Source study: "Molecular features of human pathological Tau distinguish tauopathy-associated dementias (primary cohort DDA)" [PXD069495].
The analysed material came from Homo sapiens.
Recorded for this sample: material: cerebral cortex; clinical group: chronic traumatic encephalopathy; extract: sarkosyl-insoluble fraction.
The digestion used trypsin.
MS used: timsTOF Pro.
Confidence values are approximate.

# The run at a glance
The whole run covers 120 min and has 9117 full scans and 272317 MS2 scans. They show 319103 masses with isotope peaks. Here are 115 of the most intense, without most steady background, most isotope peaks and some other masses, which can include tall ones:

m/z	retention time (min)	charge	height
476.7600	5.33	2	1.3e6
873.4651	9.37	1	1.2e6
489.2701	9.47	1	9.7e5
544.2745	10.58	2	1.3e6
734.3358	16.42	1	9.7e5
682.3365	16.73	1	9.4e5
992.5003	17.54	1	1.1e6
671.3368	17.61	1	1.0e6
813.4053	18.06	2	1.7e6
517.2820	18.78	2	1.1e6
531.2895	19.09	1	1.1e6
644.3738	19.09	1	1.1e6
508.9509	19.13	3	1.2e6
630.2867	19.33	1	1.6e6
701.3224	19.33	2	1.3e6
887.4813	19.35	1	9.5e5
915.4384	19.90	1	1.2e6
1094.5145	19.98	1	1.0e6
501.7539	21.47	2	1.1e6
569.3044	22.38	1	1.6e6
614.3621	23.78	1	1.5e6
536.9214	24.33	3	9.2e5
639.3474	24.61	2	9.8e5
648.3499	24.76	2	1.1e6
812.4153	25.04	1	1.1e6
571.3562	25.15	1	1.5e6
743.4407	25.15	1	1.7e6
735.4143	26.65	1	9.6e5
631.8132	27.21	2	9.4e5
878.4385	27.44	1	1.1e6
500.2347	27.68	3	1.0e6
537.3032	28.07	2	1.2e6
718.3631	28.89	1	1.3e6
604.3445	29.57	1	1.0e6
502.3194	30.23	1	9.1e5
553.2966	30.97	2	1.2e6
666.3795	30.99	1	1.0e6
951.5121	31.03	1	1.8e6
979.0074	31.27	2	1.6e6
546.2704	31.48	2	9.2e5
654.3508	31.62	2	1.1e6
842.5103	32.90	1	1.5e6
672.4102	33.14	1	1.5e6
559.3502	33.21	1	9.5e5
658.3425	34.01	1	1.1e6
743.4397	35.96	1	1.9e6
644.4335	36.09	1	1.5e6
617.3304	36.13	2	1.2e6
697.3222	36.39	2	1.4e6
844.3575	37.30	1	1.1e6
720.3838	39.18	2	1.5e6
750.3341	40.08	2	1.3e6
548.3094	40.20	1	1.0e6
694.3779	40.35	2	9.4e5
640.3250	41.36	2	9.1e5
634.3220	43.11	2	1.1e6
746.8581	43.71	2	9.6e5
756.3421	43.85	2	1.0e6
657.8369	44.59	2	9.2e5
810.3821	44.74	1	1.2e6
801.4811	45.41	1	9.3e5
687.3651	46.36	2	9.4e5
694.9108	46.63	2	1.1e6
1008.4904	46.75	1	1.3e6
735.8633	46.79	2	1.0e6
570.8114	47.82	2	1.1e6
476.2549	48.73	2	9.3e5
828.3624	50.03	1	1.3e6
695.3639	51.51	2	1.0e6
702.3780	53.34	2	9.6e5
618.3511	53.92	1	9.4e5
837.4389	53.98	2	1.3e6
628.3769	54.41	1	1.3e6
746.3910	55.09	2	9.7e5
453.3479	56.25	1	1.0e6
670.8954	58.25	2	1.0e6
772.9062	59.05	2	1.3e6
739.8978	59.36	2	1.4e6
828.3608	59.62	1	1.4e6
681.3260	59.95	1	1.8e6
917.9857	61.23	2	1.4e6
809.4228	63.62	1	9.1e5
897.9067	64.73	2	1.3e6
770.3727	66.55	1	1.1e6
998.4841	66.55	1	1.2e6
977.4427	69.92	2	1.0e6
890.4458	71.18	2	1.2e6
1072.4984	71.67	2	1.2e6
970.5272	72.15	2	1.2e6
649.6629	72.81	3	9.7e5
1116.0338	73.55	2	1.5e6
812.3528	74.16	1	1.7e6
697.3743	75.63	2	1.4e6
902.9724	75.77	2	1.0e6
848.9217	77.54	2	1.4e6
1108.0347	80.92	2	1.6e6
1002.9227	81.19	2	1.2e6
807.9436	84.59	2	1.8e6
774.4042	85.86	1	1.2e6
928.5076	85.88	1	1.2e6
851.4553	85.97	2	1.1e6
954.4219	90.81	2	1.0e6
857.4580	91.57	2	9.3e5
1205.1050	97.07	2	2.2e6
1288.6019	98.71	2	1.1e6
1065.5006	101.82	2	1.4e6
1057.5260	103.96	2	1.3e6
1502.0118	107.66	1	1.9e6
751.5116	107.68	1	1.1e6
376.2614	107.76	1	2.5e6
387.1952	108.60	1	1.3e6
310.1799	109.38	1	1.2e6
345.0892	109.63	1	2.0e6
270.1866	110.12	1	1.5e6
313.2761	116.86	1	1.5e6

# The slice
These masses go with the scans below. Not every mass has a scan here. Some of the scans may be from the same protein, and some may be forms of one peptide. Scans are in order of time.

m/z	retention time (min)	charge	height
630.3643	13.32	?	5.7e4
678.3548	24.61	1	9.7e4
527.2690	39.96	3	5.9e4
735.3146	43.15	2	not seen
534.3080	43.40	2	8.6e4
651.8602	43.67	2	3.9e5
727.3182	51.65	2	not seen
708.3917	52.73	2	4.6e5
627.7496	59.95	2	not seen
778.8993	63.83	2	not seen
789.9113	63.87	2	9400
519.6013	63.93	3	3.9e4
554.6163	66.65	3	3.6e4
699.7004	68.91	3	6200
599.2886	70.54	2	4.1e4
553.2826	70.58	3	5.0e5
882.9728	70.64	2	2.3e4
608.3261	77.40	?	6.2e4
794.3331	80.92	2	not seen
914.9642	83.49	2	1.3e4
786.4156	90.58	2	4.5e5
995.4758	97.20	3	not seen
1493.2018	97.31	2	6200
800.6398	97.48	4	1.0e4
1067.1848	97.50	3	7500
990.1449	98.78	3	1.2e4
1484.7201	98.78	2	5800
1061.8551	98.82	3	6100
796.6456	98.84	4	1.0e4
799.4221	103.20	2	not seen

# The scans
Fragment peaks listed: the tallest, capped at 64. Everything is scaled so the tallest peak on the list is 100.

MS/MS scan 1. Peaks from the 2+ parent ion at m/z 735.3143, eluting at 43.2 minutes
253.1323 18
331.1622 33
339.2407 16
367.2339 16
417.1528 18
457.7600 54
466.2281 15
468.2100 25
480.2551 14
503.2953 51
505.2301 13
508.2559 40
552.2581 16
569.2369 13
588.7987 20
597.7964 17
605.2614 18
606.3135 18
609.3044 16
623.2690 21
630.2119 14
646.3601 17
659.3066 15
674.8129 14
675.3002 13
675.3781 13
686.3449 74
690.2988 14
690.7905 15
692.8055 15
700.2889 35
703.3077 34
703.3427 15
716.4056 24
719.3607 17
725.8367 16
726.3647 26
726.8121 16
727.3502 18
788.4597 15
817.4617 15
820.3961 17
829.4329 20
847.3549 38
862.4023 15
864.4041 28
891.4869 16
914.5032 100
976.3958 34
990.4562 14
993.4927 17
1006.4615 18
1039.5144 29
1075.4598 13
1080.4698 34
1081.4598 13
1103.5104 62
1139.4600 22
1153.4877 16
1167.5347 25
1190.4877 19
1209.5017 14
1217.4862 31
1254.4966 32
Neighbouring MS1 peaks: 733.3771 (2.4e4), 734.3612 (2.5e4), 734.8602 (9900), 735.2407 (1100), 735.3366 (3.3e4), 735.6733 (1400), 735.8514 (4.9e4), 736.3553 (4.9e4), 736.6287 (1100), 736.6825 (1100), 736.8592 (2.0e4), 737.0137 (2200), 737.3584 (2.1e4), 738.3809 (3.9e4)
Peptide candidates:
- SKDYEFM[Oxidation]WNPH (95%)
Source protein: Creatine kinase B-type (CKB, P12277)
Peaks accounted for: 253.13 (y2), 331.16 (b3), 605.26 (b5-H2O), 623.27 (b5), 700.29 (y5), 726.81 (p-NH3^2+), 847.35 (y6), 976.40 (y7), 1075.46 (y8-CH4SO), 1139.46 (y8), 1190.49 (y9-CH4SO), 1217.49 (b9), 1254.50 (y9)

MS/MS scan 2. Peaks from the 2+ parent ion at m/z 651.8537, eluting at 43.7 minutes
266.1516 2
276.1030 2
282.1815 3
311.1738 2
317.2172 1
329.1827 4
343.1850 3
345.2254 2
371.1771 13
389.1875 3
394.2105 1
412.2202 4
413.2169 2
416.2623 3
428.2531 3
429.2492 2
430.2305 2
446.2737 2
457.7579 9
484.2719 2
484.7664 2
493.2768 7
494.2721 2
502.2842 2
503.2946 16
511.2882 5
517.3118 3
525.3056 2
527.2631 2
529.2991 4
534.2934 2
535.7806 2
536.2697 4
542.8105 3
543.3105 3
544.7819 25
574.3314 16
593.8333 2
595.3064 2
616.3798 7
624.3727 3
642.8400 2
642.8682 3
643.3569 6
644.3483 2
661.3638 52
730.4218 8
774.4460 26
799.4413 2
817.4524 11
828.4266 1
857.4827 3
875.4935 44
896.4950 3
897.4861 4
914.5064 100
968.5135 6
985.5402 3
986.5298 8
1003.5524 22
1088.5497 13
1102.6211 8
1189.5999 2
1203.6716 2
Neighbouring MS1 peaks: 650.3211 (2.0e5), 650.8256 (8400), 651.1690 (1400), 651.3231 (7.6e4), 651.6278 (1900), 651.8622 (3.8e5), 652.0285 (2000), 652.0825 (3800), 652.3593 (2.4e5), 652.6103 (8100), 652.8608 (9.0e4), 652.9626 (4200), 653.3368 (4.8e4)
Peptide candidates:
- LTC[Propionamide]PSNLGTGLR (99%)
Source protein: Creatine kinase B-type (CKB, P12277) (or a close relative)
Peaks accounted for: 276.10 (TC[Propionamide] internal), 329.18 (LGTG internal), 345.23 (y3), 371.18 (b3-H2O), 389.19 (b3), 412.22 (PSNL internal), 429.25 (y4-NH3), 446.27 (y4), 457.76 (y9^2+), 503.29 (y5), 535.78 (y10-H2O^2+), 536.27 (y10-NH3^2+), 544.78 (y10^2+), 595.31 (y11^2+), 616.38 (y6), 642.84 (p-H2O^2+), 730.42 (y7), 799.44 (y8-H2O), 817.45 (y8), 896.50 (y9-H2O), 897.49 (y9-NH3), 914.51 (y9), 1088.55 (y10), 1189.60 (y11)

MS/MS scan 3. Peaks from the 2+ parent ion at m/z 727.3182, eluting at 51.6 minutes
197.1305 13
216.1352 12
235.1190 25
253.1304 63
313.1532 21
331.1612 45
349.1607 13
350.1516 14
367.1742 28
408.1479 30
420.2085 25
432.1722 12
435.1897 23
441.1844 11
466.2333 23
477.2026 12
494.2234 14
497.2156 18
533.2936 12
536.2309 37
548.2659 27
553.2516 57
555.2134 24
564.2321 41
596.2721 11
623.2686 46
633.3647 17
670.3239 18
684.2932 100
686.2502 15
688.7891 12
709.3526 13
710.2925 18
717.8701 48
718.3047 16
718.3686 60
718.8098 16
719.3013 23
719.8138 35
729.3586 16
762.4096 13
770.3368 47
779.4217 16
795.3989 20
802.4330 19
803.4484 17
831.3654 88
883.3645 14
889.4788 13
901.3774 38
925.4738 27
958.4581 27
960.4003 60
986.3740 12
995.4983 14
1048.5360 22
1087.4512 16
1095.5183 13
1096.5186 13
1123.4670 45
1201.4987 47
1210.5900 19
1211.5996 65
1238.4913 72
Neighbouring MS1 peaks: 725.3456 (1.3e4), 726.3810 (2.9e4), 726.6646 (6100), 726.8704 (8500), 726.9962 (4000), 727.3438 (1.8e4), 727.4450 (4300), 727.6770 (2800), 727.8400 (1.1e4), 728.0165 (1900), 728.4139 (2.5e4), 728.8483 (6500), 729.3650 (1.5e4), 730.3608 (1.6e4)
Compared with scan 1, this peptide measures about 15.99 Da lighter. Shared peaks include scan 1's b3, b5 and y2. Moved by the same mass: scan 1's b9 to 1201.50, y5 to 684.29, y6 to 831.37, y7 to 960.40, y8 to 1123.47.
Peptide candidates:
- SKDYEFMWNPH (99%)
Source protein: Creatine kinase B-type (CKB, P12277)
Peaks accounted for: 216.14 (b2), 235.12 (y2-H2O), 253.13 (y2), 313.15 (b3-H2O), 331.16 (b3), 349.16 (y3-H2O), 350.15 (y3-NH3), 367.17 (y3), 432.17 (MWN internal), 466.23 (a4), 477.20 (b4-NH3), 494.22 (b4), 536.23 (y4-NH3), 553.25 (y4), 623.27 (b5), 684.29 (y5), 718.30 (p-H2O^2+), 718.81 (p-NH3^2+), 770.34 (b6), 831.37 (y6), 883.36 (b7-H2O), 901.38 (b7), 960.40 (y7), 1087.45 (b8), 1123.47 (y8), 1201.50 (b9), 1238.49 (y9)

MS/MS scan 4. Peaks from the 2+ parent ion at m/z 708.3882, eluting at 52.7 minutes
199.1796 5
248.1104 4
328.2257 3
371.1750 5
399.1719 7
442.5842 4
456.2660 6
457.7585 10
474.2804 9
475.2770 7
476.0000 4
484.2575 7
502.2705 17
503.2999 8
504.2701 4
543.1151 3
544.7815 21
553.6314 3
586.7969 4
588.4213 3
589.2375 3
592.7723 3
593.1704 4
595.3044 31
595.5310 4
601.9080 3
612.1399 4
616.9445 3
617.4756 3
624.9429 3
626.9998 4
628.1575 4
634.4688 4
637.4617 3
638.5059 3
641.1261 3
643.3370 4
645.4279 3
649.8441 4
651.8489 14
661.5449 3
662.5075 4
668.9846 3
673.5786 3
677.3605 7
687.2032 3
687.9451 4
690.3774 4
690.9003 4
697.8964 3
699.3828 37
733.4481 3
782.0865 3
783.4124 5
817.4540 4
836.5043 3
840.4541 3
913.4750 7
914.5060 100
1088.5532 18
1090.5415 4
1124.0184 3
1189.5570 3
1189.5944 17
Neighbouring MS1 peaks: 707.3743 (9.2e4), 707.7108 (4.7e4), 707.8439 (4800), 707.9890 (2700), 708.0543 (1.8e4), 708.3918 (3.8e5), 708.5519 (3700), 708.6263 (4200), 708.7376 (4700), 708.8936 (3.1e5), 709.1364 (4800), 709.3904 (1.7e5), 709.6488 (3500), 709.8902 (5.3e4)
Relative to scan 2, the neutral mass is about 113.07 Da heavier. The peaks in common include scan 2's y5, y8, y9, y9^2+, y10, y10^2+, y11 and y11^2+.
Peptide candidates:
- ILTC[Propionamide]PSNLGTGLR (99%)
Source protein: Creatine kinase B-type (CKB, P12277) (or a close relative)
Peaks accounted for: 199.18 (a2), 328.23 (b3), 457.76 (y9^2+), 484.26 (b4-H2O), 502.27 (b4), 503.30 (y5), 544.78 (y10^2+), 586.80 (y11-NH3^2+), 595.30 (y11^2+), 643.34 (y12-NH3^2+), 651.85 (y12^2+), 699.38 (p-H2O^2+), 817.45 (y8), 913.48 (b8), 914.51 (y9), 1088.55 (y10), 1189.59 (y11)

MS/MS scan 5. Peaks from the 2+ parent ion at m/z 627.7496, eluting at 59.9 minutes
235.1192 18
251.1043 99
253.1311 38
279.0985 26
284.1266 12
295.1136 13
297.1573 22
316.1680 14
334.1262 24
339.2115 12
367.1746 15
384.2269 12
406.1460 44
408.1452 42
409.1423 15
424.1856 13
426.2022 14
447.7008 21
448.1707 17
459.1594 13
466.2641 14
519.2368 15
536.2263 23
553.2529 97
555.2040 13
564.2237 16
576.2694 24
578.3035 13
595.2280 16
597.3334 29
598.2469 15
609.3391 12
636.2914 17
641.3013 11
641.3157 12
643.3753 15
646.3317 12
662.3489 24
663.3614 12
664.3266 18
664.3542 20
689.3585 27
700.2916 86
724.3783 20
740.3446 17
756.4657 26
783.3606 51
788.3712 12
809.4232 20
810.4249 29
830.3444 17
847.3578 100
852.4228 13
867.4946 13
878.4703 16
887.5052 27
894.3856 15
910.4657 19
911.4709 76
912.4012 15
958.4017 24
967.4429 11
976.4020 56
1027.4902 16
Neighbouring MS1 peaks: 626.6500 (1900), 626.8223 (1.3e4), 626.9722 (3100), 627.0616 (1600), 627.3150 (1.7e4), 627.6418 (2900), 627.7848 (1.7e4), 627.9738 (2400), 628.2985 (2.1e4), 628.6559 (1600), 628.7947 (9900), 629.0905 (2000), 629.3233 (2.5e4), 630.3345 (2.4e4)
Against scan 1, the neutral mass is about 215.13 Da lighter. Shared peaks include scan 1's y2, y5, y6 and y7. Moved by the same mass: that scan's b5 to 408.15 (b3 here).
Peptide candidates:
- DYEFM[Oxidation]WNPH (99%)
Source protein: Creatine kinase B-type (CKB, P12277)
Peaks accounted for: 235.12 (y2-H2O), 251.10 (a2), 253.13 (y2), 279.10 (b2), 295.11 (FM[Oxidation] internal), 334.13 (M[Oxidation]W internal), 367.17 (y3), 408.15 (b3), 424.19 (y6^2+), 448.17 (M[Oxidation]WN internal), 536.23 (y4-NH3), 553.25 (y4), 555.20 (b4), 636.29 (y5-CH4SO), 700.29 (y5), 783.36 (y6-CH4SO), 847.36 (y6), 912.40 (y7-CH4SO), 958.40 (y7-H2O), 976.40 (y7)

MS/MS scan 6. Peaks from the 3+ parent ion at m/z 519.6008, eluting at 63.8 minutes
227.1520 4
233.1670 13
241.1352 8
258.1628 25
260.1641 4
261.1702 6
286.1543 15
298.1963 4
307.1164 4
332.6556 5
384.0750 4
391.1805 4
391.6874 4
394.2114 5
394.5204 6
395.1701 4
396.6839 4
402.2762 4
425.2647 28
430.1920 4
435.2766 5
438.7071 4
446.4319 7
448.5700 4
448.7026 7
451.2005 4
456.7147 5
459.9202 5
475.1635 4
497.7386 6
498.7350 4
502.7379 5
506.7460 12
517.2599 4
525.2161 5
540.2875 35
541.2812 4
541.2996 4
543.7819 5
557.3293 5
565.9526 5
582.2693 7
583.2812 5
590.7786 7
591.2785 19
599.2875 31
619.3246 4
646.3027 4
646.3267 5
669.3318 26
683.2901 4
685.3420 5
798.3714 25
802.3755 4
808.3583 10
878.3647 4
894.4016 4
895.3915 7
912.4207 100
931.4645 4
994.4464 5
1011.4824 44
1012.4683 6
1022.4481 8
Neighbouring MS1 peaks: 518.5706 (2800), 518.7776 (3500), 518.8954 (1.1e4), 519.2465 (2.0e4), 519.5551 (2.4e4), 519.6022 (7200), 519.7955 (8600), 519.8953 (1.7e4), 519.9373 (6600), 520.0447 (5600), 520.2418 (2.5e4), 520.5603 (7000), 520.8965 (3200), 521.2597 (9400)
Peptide candidates:
- FLVWVNEEDHLR (99%)
Source protein: Creatine kinase B-type (CKB, P12277) (or a close relative)
Peaks accounted for: 233.17 (a2), 258.16 (VW-CO internal), 286.15 (VW internal), 391.18 (y6-NH3^2+), 425.26 (y3), 456.71 (y7^2+), 497.74 (y8-NH3^2+), 540.29 (y4), 590.78 (y9-NH3^2+), 599.29 (y9^2+), 669.33 (y5), 798.37 (y6), 894.40 (y7-H2O), 895.39 (y7-NH3), 912.42 (y7), 994.45 (y8-NH3), 1011.48 (y8)

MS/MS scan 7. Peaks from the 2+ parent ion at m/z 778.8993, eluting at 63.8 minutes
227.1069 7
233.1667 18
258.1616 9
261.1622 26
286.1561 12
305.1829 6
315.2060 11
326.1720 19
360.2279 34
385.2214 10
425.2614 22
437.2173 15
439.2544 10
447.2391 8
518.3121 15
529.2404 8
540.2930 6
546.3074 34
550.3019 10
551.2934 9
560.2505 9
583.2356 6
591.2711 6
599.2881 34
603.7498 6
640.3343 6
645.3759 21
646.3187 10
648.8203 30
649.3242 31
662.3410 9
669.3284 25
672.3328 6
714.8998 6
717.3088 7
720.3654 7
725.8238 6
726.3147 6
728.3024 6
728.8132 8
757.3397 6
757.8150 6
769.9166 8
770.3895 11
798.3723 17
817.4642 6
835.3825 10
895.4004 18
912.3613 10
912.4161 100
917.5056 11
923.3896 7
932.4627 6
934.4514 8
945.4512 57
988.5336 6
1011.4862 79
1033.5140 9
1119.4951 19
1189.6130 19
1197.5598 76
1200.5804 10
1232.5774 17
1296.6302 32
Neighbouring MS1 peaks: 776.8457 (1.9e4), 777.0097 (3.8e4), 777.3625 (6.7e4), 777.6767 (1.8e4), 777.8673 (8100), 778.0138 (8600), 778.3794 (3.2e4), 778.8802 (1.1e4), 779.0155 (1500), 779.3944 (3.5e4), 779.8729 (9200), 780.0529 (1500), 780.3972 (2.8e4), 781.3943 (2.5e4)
The same neutral mass as scan 6, in a different charge state and at about the same time. Recurring here: that scan's y3, y4, y5, y6, y7, y8 and y9^2+.
Peptide candidates:
- FLVWVNEEDHLR (99%)
Source protein: Creatine kinase B-type (CKB, P12277) (or a close relative)
Peaks accounted for: 233.17 (a2), 258.16 (VW-CO internal), 261.16 (b2), 286.16 (VW internal), 360.23 (b3), 385.22 (VWV internal), 425.26 (y3), 518.31 (a4), 529.24 (WVNE internal), 540.29 (y4), 546.31 (b4), 599.29 (y9^2+), 645.38 (b5), 648.82 (y10^2+), 649.32 (y10^2+ iso1), 669.33 (y5), 770.39 (p-NH3^2+), 798.37 (y6), 912.42 (y7), 1011.49 (y8), 1197.56 (y9), 1296.63 (y10)

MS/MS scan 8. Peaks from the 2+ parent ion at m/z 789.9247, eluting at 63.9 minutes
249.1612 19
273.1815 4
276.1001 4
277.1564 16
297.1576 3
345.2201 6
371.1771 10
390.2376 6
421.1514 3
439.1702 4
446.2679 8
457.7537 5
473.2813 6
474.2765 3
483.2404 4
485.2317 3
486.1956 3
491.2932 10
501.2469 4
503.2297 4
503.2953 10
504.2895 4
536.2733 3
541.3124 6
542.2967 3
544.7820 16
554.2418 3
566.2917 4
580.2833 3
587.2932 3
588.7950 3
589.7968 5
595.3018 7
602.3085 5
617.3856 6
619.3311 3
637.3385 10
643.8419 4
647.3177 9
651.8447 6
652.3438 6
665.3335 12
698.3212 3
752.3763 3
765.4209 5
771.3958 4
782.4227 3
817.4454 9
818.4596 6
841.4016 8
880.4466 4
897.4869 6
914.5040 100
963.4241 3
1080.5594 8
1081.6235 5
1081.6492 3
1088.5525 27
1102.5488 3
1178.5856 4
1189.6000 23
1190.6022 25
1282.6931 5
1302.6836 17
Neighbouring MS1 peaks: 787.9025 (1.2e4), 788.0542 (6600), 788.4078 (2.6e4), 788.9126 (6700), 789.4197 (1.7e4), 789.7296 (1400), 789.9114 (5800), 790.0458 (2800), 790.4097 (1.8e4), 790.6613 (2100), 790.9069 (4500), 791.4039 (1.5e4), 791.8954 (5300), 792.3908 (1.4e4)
Compared with scan 4, this peptide measures about 163.07 Da heavier. The peaks in common include scan 4's y8, y9, y9^2+, y10, y10^2+, y11, y11^2+ and y12^2+. Moved by the same mass: scan 4's b3 to 491.29 (b4 here), b4 to 665.33 (b5 here).
Peptide candidates:
- YILTC[Propionamide]PSNLGTGLR (99%)
Source protein: Creatine kinase B-type (CKB, P12277) (or a close relative)
Peaks accounted for: 249.16 (a2), 276.10 (TC[Propionamide] internal), 277.16 (b2), 345.22 (y3), 390.24 (b3), 446.27 (y4), 457.75 (y9^2+), 473.28 (b4-H2O), 491.29 (b4), 503.30 (y5), 536.27 (y10-NH3^2+), 544.78 (y10^2+), 595.30 (y11^2+), 637.34 (a5), 647.32 (b5-H2O), 651.84 (y12^2+), 652.34 (y12^2+ iso1), 665.33 (b5), 817.45 (y8), 897.49 (y9-NH3), 914.50 (y9), 1088.55 (y10), 1189.60 (y11), 1190.60 (y11 iso1), 1302.68 (y12)

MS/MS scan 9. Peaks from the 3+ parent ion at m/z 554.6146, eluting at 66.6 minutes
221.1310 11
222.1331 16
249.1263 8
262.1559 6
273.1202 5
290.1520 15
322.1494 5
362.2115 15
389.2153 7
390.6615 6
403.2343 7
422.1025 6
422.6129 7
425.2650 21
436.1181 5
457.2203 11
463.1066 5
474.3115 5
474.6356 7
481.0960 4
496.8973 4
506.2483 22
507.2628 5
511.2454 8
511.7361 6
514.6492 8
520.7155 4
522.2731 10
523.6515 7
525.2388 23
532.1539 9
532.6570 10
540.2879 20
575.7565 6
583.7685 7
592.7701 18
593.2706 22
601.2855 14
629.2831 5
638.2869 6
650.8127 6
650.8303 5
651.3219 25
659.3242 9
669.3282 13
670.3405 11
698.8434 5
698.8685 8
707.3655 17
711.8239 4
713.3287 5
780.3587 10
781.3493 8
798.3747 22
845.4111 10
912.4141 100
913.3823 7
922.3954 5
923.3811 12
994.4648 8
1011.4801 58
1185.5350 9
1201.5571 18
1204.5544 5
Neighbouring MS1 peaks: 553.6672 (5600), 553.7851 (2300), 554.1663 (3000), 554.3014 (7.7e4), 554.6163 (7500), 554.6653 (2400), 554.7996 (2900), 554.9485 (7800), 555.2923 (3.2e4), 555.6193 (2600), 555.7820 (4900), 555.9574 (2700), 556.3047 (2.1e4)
Relative to scan 7, the neutral mass is about 105.04 Da heavier. The peaks in common include that scan's y3, y4, y5, y6, y7 and y8.
Peptide candidates:
- TFLVW[Trp->Kynurenin]VNEEDHLR (90%)
Source protein: Creatine kinase B-type (CKB, P12277)
Peaks accounted for: 221.13 (a2), 249.13 (b2), 262.16 (VW[Trp->Kynurenin]-CO internal), 290.15 (VW[Trp->Kynurenin] internal), 362.21 (b3), 403.23 (LVW[Trp->Kynurenin] internal), 425.27 (y3), 506.25 (y8^2+), 522.27 (y4-H2O), 540.29 (y4), 592.77 (y9-NH3^2+), 593.27 (y9-NH3^2+ iso1), 601.29 (y9^2+), 650.81 (y10^2+), 651.32 (y5-H2O), 669.33 (y5), 698.84 (y11-NH3^2+), 707.37 (y11^2+), 780.36 (y6-H2O), 781.35 (y6-NH3), 798.37 (y6), 912.41 (y7), 994.46 (y8-NH3), 1011.48 (y8), 1201.56 (y9)

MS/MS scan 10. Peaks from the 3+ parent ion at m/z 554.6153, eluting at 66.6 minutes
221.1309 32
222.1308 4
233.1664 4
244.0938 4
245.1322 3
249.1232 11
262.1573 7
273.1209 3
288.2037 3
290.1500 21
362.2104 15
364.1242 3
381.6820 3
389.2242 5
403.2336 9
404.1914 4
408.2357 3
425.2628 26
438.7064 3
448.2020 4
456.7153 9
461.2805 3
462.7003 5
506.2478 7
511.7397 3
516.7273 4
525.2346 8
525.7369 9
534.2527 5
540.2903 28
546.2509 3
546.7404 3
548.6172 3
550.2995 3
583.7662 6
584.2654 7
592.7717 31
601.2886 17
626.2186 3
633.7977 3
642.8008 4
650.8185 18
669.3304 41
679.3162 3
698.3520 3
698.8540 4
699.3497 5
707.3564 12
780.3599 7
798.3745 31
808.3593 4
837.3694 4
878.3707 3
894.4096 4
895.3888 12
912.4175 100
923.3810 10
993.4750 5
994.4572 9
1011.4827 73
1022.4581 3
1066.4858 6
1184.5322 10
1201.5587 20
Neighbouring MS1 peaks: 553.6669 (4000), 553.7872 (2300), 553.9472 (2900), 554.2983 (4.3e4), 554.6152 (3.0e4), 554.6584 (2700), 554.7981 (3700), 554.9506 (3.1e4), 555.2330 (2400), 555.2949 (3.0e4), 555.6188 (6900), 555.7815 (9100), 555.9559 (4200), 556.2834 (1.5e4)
The same precursor as scan 9 and at about the same time. Shared peaks include that scan's y6, y7, y8, y8^2+, y9, y9^2+, y10^2+ and y11^2+.
Peptide candidates:
- TFLVW[Trp->Kynurenin]VNEEDHLR (90%)
Source protein: Creatine kinase B-type (CKB, P12277)
Peaks accounted for: 221.13 (a2), 244.09 (NE internal), 249.12 (b2), 262.16 (VW[Trp->Kynurenin]-CO internal), 288.20 (y2), 290.15 (VW[Trp->Kynurenin] internal), 362.21 (b3), 403.23 (LVW[Trp->Kynurenin] internal), 404.19 (W[Trp->Kynurenin]VN internal), 408.24 (y3-NH3), 425.26 (y3), 448.20 (y7-NH3^2+), 456.72 (y7^2+), 461.28 (b4), 506.25 (y8^2+), 540.29 (y4), 548.62 (p-H2O^3+), 550.30 (FLVW[Trp->Kynurenin] internal), 592.77 (y9-NH3^2+), 601.29 (y9^2+), 650.82 (y10^2+), 669.33 (y5), 679.32 (b11-NH3^2+), 698.35 (y11-H2O^2+), 698.85 (y11-NH3^2+), 699.35 (y11-NH3^2+ iso1), 707.36 (y11^2+), 780.36 (y6-H2O), 798.37 (y6), 894.41 (y7-H2O), 895.39 (y7-NH3), 912.42 (y7), 993.48 (y8-H2O), 994.46 (y8-NH3), 1011.48 (y8), 1184.53 (y9-NH3), 1201.56 (y9)

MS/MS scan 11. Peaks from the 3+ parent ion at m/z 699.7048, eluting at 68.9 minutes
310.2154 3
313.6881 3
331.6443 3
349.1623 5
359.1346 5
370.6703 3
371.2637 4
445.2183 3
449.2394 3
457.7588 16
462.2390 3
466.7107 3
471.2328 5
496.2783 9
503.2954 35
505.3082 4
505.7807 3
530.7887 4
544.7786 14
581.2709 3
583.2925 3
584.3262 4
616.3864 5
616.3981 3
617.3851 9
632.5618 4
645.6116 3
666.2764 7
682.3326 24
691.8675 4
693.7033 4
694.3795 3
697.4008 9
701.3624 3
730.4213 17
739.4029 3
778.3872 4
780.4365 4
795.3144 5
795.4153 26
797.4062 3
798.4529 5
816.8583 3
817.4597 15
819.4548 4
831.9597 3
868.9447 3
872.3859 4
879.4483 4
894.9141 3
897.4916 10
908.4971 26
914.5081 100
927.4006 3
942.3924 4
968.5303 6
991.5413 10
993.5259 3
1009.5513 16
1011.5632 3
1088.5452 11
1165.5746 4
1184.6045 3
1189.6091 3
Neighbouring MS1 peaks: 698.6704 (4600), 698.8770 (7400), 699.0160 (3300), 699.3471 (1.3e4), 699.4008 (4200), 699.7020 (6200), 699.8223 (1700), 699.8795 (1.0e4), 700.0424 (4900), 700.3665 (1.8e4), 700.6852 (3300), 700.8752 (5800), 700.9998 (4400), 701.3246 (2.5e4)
Relative to scan 8, the neutral mass is about 518.26 Da heavier. Shared peaks include scan 8's y5, y8, y9, y9^2+, y10, y10^2+ and y11. Moved by the same mass: that scan's b2 to 795.42 (b7 here), b3 to 908.50 (b8 here), b4 to 1009.55 (b9 here).
Peptide candidates:
- NPHLGYILTC[Propionamide]PSNLGTGLR (99%)
Source protein: Creatine kinase B-type (CKB, P12277)
Peaks accounted for: 349.16 (b3), 445.22 (b4-NH3), 449.24 (y9-NH3^2+), 457.76 (y9^2+), 462.24 (b4), 471.23 (HLGY internal), 496.28 (b9-H2O^2+), 503.30 (y5), 544.78 (y10^2+), 583.29 (b10-H2O^2+), 616.39 (y6), 682.33 (b6), 693.70 (p-H2O^3+), 730.42 (y7), 778.39 (b7-NH3), 795.42 (b7), 817.46 (y8), 897.49 (y9-NH3), 908.50 (b8), 914.51 (y9), 991.54 (b9-H2O), 1009.55 (b9), 1088.55 (y10), 1165.57 (b10-H2O), 1189.61 (y11)

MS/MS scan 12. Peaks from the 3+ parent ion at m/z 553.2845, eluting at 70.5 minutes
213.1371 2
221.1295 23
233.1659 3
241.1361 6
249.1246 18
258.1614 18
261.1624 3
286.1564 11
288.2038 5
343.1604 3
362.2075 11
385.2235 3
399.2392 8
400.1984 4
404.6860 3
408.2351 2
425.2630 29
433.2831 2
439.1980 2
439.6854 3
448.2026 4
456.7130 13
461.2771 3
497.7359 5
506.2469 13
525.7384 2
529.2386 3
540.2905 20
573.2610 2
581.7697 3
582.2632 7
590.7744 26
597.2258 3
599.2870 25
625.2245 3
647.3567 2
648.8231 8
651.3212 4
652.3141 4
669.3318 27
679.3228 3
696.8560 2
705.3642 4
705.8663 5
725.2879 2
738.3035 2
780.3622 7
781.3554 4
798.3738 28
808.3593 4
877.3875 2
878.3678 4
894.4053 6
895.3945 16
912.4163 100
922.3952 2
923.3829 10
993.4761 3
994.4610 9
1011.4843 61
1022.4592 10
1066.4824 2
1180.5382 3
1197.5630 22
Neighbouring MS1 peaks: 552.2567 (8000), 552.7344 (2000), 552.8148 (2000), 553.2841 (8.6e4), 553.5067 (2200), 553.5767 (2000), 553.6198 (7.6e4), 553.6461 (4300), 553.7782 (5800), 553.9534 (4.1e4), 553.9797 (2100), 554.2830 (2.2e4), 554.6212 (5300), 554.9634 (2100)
Compared with scan 9, the neutral mass is about 3.99 Da lighter. Shared peaks include that scan's b3, y3, y4, y5, y6, y7, y8 and y8^2+. Shifted by that mass, divided by the ion's charge: scan 9's y9 to 1197.56, y9^2+ to 599.29, y10^2+ to 648.82, y11^2+ to 705.36.
Peptide candidates:
- TFLVWVNEEDHLR (99%)
Source protein: Creatine kinase B-type (CKB, P12277)
Peaks accounted for: 213.14 (y3^2+), 221.13 (a2), 233.17 (FL-CO internal), 249.12 (b2), 258.16 (VW-CO internal), 261.16 (FL internal), 286.16 (VW internal), 288.20 (y2), 343.16 (VNE internal), 362.21 (b3), 385.22 (VWV internal), 399.24 (LVW internal), 400.20 (WVN internal), 408.24 (y3-NH3), 425.26 (y3), 433.28 (a4), 448.20 (y7-NH3^2+), 456.71 (y7^2+), 461.28 (b4), 497.74 (y8-NH3^2+), 506.25 (y8^2+), 529.24 (WVNE internal), 540.29 (y4), 590.77 (y9-NH3^2+), 599.29 (y9^2+), 647.36 (b5), 648.82 (y10^2+), 651.32 (y5-H2O), 669.33 (y5), 696.86 (y11-NH3^2+), 705.36 (y11^2+), 705.87 (y11^2+ iso1), 780.36 (y6-H2O), 781.36 (y6-NH3), 798.37 (y6), 894.41 (y7-H2O), 895.39 (y7-NH3), 912.42 (y7), 993.48 (y8-H2O), 994.46 (y8-NH3), 1011.48 (y8), 1180.54 (y9-NH3), 1197.56 (y9)

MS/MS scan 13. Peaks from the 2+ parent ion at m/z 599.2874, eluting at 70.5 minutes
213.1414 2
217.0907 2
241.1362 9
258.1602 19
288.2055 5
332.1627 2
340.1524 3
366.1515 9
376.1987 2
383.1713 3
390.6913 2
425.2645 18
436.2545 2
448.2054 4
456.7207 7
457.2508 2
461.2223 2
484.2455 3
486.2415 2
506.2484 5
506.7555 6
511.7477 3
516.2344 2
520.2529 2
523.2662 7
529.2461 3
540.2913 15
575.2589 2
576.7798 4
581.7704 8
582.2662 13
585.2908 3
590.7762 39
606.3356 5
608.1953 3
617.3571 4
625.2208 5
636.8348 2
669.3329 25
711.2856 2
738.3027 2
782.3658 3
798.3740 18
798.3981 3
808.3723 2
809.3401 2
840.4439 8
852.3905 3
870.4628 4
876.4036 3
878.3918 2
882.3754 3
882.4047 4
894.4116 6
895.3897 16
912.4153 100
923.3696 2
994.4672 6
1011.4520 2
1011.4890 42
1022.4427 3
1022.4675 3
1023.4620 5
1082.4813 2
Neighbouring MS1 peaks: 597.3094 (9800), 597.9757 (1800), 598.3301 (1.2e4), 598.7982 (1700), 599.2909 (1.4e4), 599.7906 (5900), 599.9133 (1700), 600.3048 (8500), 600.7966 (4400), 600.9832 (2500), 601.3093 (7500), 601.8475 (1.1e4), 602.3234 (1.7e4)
Against scan 6, this peptide measures about 359.22 Da lighter. The peaks in common include that scan's y3, y4, y5, y6, y7, y7^2+ and y8.
Peptide candidates:
- WVNEEDHLR (99%)
Source protein: Creatine kinase B-type (CKB, P12277) (or a close relative)
Peaks accounted for: 258.16 (a2), 288.21 (y2), 383.17 (b3-NH3), 390.69 (y6-H2O^2+), 425.26 (y3), 448.21 (y7-NH3^2+), 456.72 (y7^2+), 506.25 (y8^2+), 523.27 (y4-NH3), 529.25 (b4), 540.29 (y4), 590.78 (p-NH3^2+), 669.33 (y5), 798.37 (y6), 894.41 (y7-H2O), 895.39 (y7-NH3), 912.42 (y7), 994.47 (y8-NH3), 1011.49 (y8), 1023.46 (b8)

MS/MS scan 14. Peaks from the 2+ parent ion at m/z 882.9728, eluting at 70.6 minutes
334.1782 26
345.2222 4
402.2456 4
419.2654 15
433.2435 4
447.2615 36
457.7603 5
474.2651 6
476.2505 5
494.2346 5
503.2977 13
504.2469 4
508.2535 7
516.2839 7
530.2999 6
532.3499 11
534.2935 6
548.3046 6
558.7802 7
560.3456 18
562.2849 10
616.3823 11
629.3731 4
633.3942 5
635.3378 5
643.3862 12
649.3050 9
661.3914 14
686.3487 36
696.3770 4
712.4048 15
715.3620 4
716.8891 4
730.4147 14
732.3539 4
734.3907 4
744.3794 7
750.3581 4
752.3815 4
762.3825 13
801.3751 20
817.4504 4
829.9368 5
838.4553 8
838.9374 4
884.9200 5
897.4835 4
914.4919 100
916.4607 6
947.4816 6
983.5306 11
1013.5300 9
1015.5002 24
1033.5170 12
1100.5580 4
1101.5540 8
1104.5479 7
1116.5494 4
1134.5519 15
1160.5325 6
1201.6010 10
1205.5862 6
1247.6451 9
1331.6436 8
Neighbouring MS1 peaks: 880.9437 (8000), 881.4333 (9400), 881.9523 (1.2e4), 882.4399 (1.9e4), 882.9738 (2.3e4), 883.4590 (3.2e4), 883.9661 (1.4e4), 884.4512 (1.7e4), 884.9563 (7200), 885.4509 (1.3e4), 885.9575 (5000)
Compared with scan 8, this peptide measures about 186.10 Da heavier. The peaks in common include that scan's y3, y5 and y8.
Peptide candidates:
- LGYILTC[Propionamide]P[Oxidation]SNLGTGLR (75%)
Source protein: Creatine kinase B-type (CKB, P12277) (or a close relative), if the peptide is right
Peaks accounted for: 334.18 (b3), 345.22 (y3), 419.27 (a4), 447.26 (b4), 503.30 (y5), 532.35 (a5), 560.35 (b5), 616.38 (y6), 633.39 (a6), 643.39 (b6-H2O), 661.39 (b6), 712.40 (y7-H2O), 730.41 (y7), 817.45 (y8), 1104.55 (y10), 1205.59 (y11)

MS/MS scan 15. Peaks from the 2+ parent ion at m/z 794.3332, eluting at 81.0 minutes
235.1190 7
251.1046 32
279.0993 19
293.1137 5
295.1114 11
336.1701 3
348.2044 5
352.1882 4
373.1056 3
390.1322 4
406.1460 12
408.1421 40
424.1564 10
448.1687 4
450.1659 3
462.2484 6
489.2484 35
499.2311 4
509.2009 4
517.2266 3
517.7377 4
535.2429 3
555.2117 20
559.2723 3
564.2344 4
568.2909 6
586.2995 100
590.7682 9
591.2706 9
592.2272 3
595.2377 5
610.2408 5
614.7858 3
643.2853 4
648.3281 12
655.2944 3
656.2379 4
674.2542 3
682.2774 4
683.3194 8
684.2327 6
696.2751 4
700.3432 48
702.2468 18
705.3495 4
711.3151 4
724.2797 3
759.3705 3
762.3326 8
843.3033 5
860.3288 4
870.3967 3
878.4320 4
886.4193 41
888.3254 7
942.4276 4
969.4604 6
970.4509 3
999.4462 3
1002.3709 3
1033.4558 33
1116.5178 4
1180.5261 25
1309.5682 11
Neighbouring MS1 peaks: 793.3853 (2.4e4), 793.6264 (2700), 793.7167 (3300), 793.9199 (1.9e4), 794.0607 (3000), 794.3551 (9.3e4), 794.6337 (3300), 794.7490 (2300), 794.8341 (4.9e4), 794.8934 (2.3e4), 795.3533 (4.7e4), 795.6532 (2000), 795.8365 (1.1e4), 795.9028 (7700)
Against scan 5, the neutral mass is about 333.17 Da heavier. Recurring here: that scan's b2, b3 and b4. Shifted by that mass: scan 5's y2 to 586.30 (y5 here), y3 to 700.34 (y6 here), y4 to 886.42 (y7 here), y5 to 1033.46 (y8 here), y6 to 1180.53 (y9 here).
Peptide candidates:
- DYEFM[Oxidation]WNPHLGY (99%)
Source protein: Creatine kinase B-type (CKB, P12277)
Peaks accounted for: 235.12 (PH internal), 251.10 (a2), 279.10 (b2), 293.11 (YE internal), 295.11 (FM[Oxidation] internal), 348.20 (PHL internal), 352.19 (y3), 390.13 (b3-H2O), 406.15 (EFM[Oxidation]-H2O internal), 408.14 (b3), 424.16 (EFM[Oxidation] internal), 448.17 (M[Oxidation]WN internal), 462.25 (NPHL internal), 489.25 (y4), 535.24 (WNPH internal), 555.21 (b4), 586.30 (y5), 590.77 (y9^2+), 591.27 (y9^2+ iso1), 595.24 (FM[Oxidation]WN internal), 655.29 (y10^2+), 674.25 (a5), 683.32 (y6-NH3), 684.23 (b5-H2O), 700.34 (y6), 702.25 (b5), 762.33 (p-CH4SO^2+), 860.33 (a6), 886.42 (y7), 888.33 (b6), 969.46 (y8-CH4SO), 1002.37 (b7), 1033.46 (y8), 1180.53 (y9), 1309.57 (y10)

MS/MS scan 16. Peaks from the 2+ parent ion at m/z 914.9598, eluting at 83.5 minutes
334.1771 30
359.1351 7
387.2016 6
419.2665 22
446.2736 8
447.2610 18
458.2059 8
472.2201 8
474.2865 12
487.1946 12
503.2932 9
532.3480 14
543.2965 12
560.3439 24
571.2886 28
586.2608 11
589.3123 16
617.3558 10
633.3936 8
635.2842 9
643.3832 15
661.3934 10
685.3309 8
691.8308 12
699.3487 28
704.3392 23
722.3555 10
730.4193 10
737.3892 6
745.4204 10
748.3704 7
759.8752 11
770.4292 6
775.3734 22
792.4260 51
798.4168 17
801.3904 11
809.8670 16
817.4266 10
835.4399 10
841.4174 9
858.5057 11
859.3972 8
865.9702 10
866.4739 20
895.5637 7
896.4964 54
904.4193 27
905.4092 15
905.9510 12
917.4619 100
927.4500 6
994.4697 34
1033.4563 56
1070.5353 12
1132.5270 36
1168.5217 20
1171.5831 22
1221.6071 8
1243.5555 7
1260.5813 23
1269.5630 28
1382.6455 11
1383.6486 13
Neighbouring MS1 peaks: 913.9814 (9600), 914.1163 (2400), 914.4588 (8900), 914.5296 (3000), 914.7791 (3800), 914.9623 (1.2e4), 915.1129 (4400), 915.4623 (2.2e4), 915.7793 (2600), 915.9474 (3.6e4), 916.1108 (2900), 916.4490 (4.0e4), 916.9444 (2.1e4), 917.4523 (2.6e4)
Against scan 2, the neutral mass is about 526.21 Da heavier. The peaks in common include scan 2's y4, y5 and y7.
Peptide candidates:
- LGYILTC[Propionamide]PS[Phospho]NLGTGLR (98%)
Source protein: Creatine kinase B-type (CKB, P12277) (or a close relative)
Peaks accounted for: 334.18 (b3), 419.27 (a4), 446.27 (y4), 447.26 (b4), 503.29 (y5), 532.35 (a5), 560.34 (b5), 633.39 (a6), 635.28 (y11^2+), 643.38 (b6-H2O), 661.39 (b6), 691.83 (y12^2+), 730.42 (y7), 748.37 (y13^2+), 817.43 (b7-H2O), 835.44 (b7), 865.97 (p-H3PO4^2+), 866.47 (p-H3PO4^2+ iso1), 896.50 (y9-H3PO4), 905.95 (p-H2O^2+), 994.47 (y9), 1070.54 (y10-H3PO4), 1168.52 (y10), 1171.58 (y11-H3PO4), 1269.56 (y11), 1382.65 (y12), 1383.65 (b12)

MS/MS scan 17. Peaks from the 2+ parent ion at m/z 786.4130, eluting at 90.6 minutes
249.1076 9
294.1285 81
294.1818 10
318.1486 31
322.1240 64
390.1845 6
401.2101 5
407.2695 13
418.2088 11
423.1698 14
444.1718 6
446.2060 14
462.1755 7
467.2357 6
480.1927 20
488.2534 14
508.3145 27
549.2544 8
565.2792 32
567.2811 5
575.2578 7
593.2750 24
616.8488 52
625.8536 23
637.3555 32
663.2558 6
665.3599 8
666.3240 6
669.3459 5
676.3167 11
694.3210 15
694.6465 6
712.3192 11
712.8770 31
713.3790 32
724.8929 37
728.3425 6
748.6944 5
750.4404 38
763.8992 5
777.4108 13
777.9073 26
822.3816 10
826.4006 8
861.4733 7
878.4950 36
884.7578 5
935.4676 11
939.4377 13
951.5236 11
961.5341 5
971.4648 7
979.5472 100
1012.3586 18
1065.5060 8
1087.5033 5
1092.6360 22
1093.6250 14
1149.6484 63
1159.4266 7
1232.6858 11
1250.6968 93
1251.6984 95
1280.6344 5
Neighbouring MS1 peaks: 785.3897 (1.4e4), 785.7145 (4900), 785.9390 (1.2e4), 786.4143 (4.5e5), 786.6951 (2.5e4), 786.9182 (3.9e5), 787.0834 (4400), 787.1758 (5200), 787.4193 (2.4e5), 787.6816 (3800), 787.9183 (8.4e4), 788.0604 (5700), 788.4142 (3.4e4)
Peptide candidates:
- FC[Propionamide]TGLTQIETLFK (99%)
Source protein: Creatine kinase B-type (CKB, P12277)
Peaks accounted for: 294.13 (a2), 294.18 (y2), 322.12 (b2), 407.27 (y3), 423.17 (b3), 446.21 (C[Propionamide]TGL internal), 480.19 (b4), 508.31 (y4), 565.28 (a5), 593.28 (b5), 616.85 (y11-H2O^2+), 625.85 (y11^2+), 637.36 (y5), 666.32 (a6), 676.32 (b6-H2O), 694.32 (b6), 712.88 (y12^2+), 713.38 (y12^2+ iso1), 750.44 (y6), 777.41 (p-H2O^2+), 822.38 (b7), 861.47 (y7-NH3), 878.50 (y7), 935.47 (b8), 961.53 (y8-H2O), 979.55 (y8), 1092.64 (y9), 1149.65 (y10), 1232.69 (y11-H2O), 1250.70 (y11), 1251.70 (y11 iso1)

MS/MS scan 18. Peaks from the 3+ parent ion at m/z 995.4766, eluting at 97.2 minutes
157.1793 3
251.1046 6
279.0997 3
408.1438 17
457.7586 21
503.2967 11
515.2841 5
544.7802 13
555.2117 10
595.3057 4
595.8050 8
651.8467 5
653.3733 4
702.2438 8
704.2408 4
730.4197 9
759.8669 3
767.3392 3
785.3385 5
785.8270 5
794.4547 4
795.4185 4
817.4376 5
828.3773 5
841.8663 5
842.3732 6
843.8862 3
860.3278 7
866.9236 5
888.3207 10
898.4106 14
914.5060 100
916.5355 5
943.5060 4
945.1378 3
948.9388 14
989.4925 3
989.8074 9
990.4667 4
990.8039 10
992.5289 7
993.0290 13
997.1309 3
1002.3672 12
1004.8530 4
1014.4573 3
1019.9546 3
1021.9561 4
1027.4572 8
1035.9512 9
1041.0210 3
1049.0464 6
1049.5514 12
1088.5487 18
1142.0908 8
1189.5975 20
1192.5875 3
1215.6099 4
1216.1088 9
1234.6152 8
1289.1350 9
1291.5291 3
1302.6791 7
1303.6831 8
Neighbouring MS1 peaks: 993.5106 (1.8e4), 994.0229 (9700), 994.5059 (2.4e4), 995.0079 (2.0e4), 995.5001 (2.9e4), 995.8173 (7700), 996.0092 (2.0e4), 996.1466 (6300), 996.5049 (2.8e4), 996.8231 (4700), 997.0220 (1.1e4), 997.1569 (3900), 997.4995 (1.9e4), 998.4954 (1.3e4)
Relative to scan 15, this peptide measures about 1396.76 Da heavier. Shared peaks include scan 15's b2, b3, b4, b5, b6 and b7. Shifted by that mass, divided by the ion's charge: scan 15's y9^2+ to 1289.14 (y22^2+ here).
Peptide candidates:
- DYEFM[Oxidation]WNPHLGYILTC[Propionamide]PSNLGTGLR (99%)
Source protein: Creatine kinase B-type (CKB, P12277)
Peaks accounted for: 251.10 (a2), 279.10 (b2), 408.14 (b3), 457.76 (y9^2+), 503.30 (y5), 544.78 (y10^2+), 555.21 (b4), 595.31 (y11^2+), 651.85 (y12^2+), 702.24 (b5), 730.42 (y7), 785.34 (b12^2+), 817.44 (y8), 841.87 (b13^2+), 842.37 (b13^2+ iso1), 860.33 (a6), 888.32 (b6), 898.41 (b14^2+), 914.51 (y9), 943.51 (y17^2+), 948.94 (b15^2+), 989.81 (p-NH3^3+), 1002.37 (b7), 1027.46 (b16-NH3^2+), 1035.95 (b16^2+), 1049.05 (y19^2+), 1049.55 (y19^2+ iso1), 1088.55 (y10), 1142.09 (y20^2+), 1189.60 (y11), 1215.61 (y21^2+), 1216.11 (y21^2+ iso1), 1289.14 (y22^2+), 1302.68 (y12), 1303.68 (y12 iso1)

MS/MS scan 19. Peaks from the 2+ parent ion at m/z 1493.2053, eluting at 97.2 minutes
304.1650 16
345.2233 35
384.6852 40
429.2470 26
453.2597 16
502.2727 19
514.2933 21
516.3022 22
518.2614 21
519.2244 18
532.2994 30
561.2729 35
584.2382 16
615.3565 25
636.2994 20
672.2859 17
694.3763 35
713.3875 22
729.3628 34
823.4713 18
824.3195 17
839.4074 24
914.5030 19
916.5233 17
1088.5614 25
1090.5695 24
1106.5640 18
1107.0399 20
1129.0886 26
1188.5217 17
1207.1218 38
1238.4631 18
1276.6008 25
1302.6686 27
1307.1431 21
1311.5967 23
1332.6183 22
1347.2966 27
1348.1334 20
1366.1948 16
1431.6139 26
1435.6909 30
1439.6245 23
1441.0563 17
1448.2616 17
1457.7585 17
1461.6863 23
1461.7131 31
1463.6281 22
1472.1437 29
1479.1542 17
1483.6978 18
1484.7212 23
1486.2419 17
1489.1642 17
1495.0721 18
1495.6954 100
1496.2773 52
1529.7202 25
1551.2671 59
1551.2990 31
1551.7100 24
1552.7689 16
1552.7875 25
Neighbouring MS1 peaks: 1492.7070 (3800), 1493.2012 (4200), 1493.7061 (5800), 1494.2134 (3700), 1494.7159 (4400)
Peptide candidates:
- DYEFM[Oxidation]WN[Deamidated]PHLGYILTC[Propionamide]PSNLGTGLR (30%)
- DYEFM[Oxidation]WNPHLGYILTC[Propionamide]PSNLGTGLR at M+1 (10%)
- IASVENVDADTPSAC[Propionamide]VVEREASTHSGNR (10%)
Source protein: Creatine kinase B-type (CKB, P12277), if the peptide is right
Peaks accounted for, assuming the first: 345.22 (y3), 429.25 (y4-NH3), 713.39 (y7-NH3), 824.32 (b6-CH4SO), 914.50 (y9), 1088.56 (y10), 1302.67 (y12), 1435.69 (y24^2+)

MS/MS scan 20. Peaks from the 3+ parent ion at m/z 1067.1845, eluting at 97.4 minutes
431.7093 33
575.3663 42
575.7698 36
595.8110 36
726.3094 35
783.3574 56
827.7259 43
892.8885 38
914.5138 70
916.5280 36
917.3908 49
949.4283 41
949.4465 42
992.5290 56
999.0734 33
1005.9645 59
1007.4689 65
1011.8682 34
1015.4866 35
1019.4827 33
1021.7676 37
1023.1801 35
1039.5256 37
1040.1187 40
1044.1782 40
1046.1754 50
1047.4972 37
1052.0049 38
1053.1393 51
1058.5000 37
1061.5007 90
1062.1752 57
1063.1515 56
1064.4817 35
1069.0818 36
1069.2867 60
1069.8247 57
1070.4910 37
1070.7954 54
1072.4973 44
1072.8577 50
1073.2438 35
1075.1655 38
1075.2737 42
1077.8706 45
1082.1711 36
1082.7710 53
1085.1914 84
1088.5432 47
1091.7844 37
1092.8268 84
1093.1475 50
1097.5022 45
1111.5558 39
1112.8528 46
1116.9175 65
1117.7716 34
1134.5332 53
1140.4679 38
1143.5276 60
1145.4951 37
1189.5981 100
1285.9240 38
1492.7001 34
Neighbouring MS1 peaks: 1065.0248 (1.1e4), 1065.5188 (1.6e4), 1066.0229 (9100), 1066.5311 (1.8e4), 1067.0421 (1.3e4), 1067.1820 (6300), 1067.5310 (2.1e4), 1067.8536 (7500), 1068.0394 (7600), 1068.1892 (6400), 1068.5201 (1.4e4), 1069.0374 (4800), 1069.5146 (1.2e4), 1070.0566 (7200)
Against scan 18, the neutral mass is about 215.12 Da heavier. The peaks in common include that scan's y9, y10 and y11. Moved by the same mass, divided by the ion's charge: that scan's b12^2+ to 892.89 (b14^2+ here), b13^2+ to 949.43 (b15^2+ here), b14^2+ to 1005.96 (b16^2+ here), b16^2+ to 1143.53 (b18^2+ here).
Peptide candidates:
- SKDYEFM[Oxidation]WNPHLGYILTC[Propionamide]PSNLGTGLR (90%)
Source protein: Creatine kinase B-type (CKB, P12277)
Peaks accounted for: 726.31 (b11^2+), 892.89 (b14^2+), 914.51 (y9), 949.43 (b15^2+), 1005.96 (b16^2+), 1047.50 (b17-H2O^2+), 1061.50 (p-NH3^3+), 1088.54 (y10), 1134.53 (b18-H2O^2+), 1143.53 (b18^2+), 1189.60 (y11), 1492.70 (y25^2+)

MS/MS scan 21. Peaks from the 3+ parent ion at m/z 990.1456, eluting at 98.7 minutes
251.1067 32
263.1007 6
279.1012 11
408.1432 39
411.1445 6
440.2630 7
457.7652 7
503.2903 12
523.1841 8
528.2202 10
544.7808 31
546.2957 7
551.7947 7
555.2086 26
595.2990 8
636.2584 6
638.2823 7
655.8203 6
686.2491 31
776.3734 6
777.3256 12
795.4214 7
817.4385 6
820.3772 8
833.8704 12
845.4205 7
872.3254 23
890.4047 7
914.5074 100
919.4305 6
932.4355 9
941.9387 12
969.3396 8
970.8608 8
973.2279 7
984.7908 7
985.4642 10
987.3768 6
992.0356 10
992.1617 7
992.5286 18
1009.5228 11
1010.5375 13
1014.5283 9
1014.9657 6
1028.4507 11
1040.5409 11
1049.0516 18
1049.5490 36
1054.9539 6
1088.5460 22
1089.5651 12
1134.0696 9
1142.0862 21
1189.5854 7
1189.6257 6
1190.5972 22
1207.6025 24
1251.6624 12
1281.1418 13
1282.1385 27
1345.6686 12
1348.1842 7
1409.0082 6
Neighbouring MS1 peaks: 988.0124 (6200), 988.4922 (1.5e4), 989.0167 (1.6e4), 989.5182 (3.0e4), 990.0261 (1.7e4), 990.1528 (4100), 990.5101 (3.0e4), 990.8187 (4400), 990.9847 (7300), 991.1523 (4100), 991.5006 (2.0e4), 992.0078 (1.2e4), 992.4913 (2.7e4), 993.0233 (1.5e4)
Relative to scan 18, this peptide measures about 15.99 Da lighter. Shared peaks include that scan's y9, y9^2+, y10, y10^2+, y11, y11^2+, y19^2+ and y20^2+. Shifted by that mass, divided by the ion's charge: that scan's b5 to 686.25, b6 to 872.33, b12^2+ to 777.33, b13^2+ to 833.87, b14^2+ to 890.40.
Peptide candidates:
- DYEFMWNPHLGYILTC[Propionamide]PSNLGTGLR (99%)
Source protein: Creatine kinase B-type (CKB, P12277)
Peaks accounted for: 251.11 (a2), 279.10 (b2), 408.14 (b3), 457.77 (y9^2+), 503.29 (y5), 544.78 (y10^2+), 555.21 (b4), 595.30 (y11^2+), 686.25 (b5), 777.33 (b12^2+), 817.44 (y8), 833.87 (b13^2+), 872.33 (b6), 890.40 (b14^2+), 914.51 (y9), 932.44 (b15-NH3^2+), 969.34 (b7-NH3), 992.04 (y18^2+), 992.53 (y18^2+ iso1), 1040.54 (y19-NH3^2+), 1049.05 (y19^2+), 1049.55 (y19^2+ iso1), 1088.55 (y10), 1142.09 (y20^2+), 1189.59 (y11), 1207.60 (y21^2+), 1281.14 (y22^2+), 1345.67 (y23^2+)

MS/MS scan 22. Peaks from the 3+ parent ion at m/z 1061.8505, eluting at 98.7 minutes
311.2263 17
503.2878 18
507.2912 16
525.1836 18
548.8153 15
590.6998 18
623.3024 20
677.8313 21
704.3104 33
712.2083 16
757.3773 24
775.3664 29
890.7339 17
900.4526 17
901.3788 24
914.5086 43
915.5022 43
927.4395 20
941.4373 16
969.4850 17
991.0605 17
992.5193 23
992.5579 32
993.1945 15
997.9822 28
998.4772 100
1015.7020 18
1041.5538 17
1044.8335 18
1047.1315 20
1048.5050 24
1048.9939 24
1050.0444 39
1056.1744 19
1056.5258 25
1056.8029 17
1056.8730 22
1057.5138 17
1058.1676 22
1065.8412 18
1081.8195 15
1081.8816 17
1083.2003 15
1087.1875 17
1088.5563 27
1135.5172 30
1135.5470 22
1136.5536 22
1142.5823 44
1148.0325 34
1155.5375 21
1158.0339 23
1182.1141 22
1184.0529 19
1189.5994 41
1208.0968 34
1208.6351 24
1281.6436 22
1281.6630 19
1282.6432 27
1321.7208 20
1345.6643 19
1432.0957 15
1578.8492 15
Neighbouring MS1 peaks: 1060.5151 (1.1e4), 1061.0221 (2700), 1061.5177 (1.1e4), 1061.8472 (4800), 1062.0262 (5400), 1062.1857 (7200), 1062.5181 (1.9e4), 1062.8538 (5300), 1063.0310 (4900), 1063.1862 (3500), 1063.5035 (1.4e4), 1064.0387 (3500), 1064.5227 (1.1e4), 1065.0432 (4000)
Against scan 20, the neutral mass is about 16.00 Da lighter. Recurring here: that scan's y9, y10 and y11. Shifted by that mass, divided by the ion's charge: scan 20's b15^2+ to 941.44, b16^2+ to 997.98, b18^2+ to 1135.52.
Peptide candidates:
- SKDYEFMWNPHLGYILTC[Propionamide]PSNLGTGLR (90%)
Source protein: Creatine kinase B-type (CKB, P12277)
Peaks accounted for: 503.29 (y5), 901.38 (b7), 914.51 (y9), 941.44 (b15^2+), 997.98 (b16^2+), 1048.51 (b17^2+), 1056.17 (p-NH3^3+), 1088.56 (y10), 1135.52 (b18^2+), 1184.05 (b19^2+), 1189.60 (y11), 1345.66 (y23^2+), 1578.85 (y14)

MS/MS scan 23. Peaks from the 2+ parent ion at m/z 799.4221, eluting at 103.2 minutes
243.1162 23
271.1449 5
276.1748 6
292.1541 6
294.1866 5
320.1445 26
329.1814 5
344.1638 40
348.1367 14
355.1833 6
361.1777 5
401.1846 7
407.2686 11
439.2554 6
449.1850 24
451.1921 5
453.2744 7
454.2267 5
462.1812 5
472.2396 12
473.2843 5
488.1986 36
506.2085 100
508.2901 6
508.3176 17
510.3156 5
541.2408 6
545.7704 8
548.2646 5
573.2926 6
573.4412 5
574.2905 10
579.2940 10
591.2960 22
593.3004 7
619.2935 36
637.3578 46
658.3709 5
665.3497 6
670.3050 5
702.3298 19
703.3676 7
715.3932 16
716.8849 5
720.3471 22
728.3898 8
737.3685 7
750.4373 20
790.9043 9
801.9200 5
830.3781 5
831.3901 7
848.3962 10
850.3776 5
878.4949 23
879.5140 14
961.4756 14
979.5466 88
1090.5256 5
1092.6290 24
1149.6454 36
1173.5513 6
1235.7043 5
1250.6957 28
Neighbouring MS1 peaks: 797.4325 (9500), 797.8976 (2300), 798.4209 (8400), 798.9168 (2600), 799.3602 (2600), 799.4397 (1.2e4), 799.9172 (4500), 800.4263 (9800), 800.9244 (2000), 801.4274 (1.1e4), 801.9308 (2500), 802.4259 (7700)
Relative to scan 17, the neutral mass is about 26.02 Da heavier. Recurring here: that scan's y4, y5, y6, y7, y8, y9, y10 and y11. Shifted by that mass: that scan's b2 to 348.14, b3 to 449.19, b4 to 506.21, b5 to 619.29, b6 to 720.35.
Peptide candidates:
- [Delta:H(2)C(2)]-FC[Propionamide]TGLTQIETLFK (90%)
Source protein: Creatine kinase B-type (CKB, P12277)
Peaks accounted for: 294.19 (y2), 320.14 (a2), 348.14 (b2), 407.27 (y3), 449.19 (b3), 472.24 (TQIE internal), 488.20 (b4-H2O), 506.21 (b4), 508.32 (y4), 591.30 (a5), 619.29 (b5), 637.36 (y5), 702.33 (b6-H2O), 720.35 (b6), 750.44 (y6), 790.90 (p-NH3^2+), 830.38 (b7-H2O), 848.40 (b7), 878.49 (y7), 961.48 (b8), 979.55 (y8), 1090.53 (b9), 1092.63 (y9), 1149.65 (y10), 1173.55 (b10-H2O), 1250.70 (y11)

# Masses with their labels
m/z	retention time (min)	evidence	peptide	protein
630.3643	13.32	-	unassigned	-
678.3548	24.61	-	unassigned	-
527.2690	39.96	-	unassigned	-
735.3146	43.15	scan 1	SKDYEFM[Oxidation]WNPH	CKB
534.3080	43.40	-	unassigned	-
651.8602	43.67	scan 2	LTC[Propionamide]PSNLGTGLR	CKB (or a close relative)
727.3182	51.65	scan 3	SKDYEFMWNPH	CKB
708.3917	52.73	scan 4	ILTC[Propionamide]PSNLGTGLR	CKB (or a close relative)
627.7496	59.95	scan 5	DYEFM[Oxidation]WNPH	CKB
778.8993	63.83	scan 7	FLVWVNEEDHLR	CKB (or a close relative)
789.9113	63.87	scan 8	YILTC[Propionamide]PSNLGTGLR	CKB (or a close relative)
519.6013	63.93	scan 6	FLVWVNEEDHLR	CKB (or a close relative)
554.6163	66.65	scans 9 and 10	TFLVW[Trp->Kynurenin]VNEEDHLR	CKB
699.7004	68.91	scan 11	NPHLGYILTC[Propionamide]PSNLGTGLR	CKB
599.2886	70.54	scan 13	WVNEEDHLR	CKB (or a close relative)
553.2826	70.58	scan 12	TFLVWVNEEDHLR	CKB
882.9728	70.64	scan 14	LGYILTC[Propionamide]P[Oxidation]SNLGTGLR (uncertain)	CKB (or a close relative), if the peptide is right
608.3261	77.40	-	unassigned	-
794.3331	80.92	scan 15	DYEFM[Oxidation]WNPHLGY	CKB
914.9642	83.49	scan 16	LGYILTC[Propionamide]PS[Phospho]NLGTGLR	CKB (or a close relative)
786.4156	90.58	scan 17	FC[Propionamide]TGLTQIETLFK	CKB
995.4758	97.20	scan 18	DYEFM[Oxidation]WNPHLGYILTC[Propionamide]PSNLGTGLR	CKB
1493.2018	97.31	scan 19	DYEFM[Oxidation]WN[Deamidated]PHLGYILTC[Propionamide]PSNLGTGLR (only a guess)	CKB, if the peptide is right
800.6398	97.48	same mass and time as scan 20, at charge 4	SKDYEFM[Oxidation]WNPHLGYILTC[Propionamide]PSNLGTGLR	CKB
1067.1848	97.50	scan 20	SKDYEFM[Oxidation]WNPHLGYILTC[Propionamide]PSNLGTGLR	CKB
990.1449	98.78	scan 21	DYEFMWNPHLGYILTC[Propionamide]PSNLGTGLR	CKB
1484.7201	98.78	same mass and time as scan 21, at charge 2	DYEFMWNPHLGYILTC[Propionamide]PSNLGTGLR	CKB
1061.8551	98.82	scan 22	SKDYEFMWNPHLGYILTC[Propionamide]PSNLGTGLR	CKB
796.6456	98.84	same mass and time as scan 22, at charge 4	SKDYEFMWNPHLGYILTC[Propionamide]PSNLGTGLR	CKB
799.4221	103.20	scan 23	[Delta:H(2)C(2)]-FC[Propionamide]TGLTQIETLFK	CKB

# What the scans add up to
- Scans 1, 2, 3, 4, 5, 6, 7, 8, 9, 10, 11, 12, 13, 15, 16, 17, 18, 20, 21, 22 and 23: 14 peptides of Creatine kinase B-type (CKB, P12277). These scans cover residues 224-236 and 253-292 of its 381 residues. 6 of the peptides could also come from a close relative. Scans 14 and 19 may belong here too.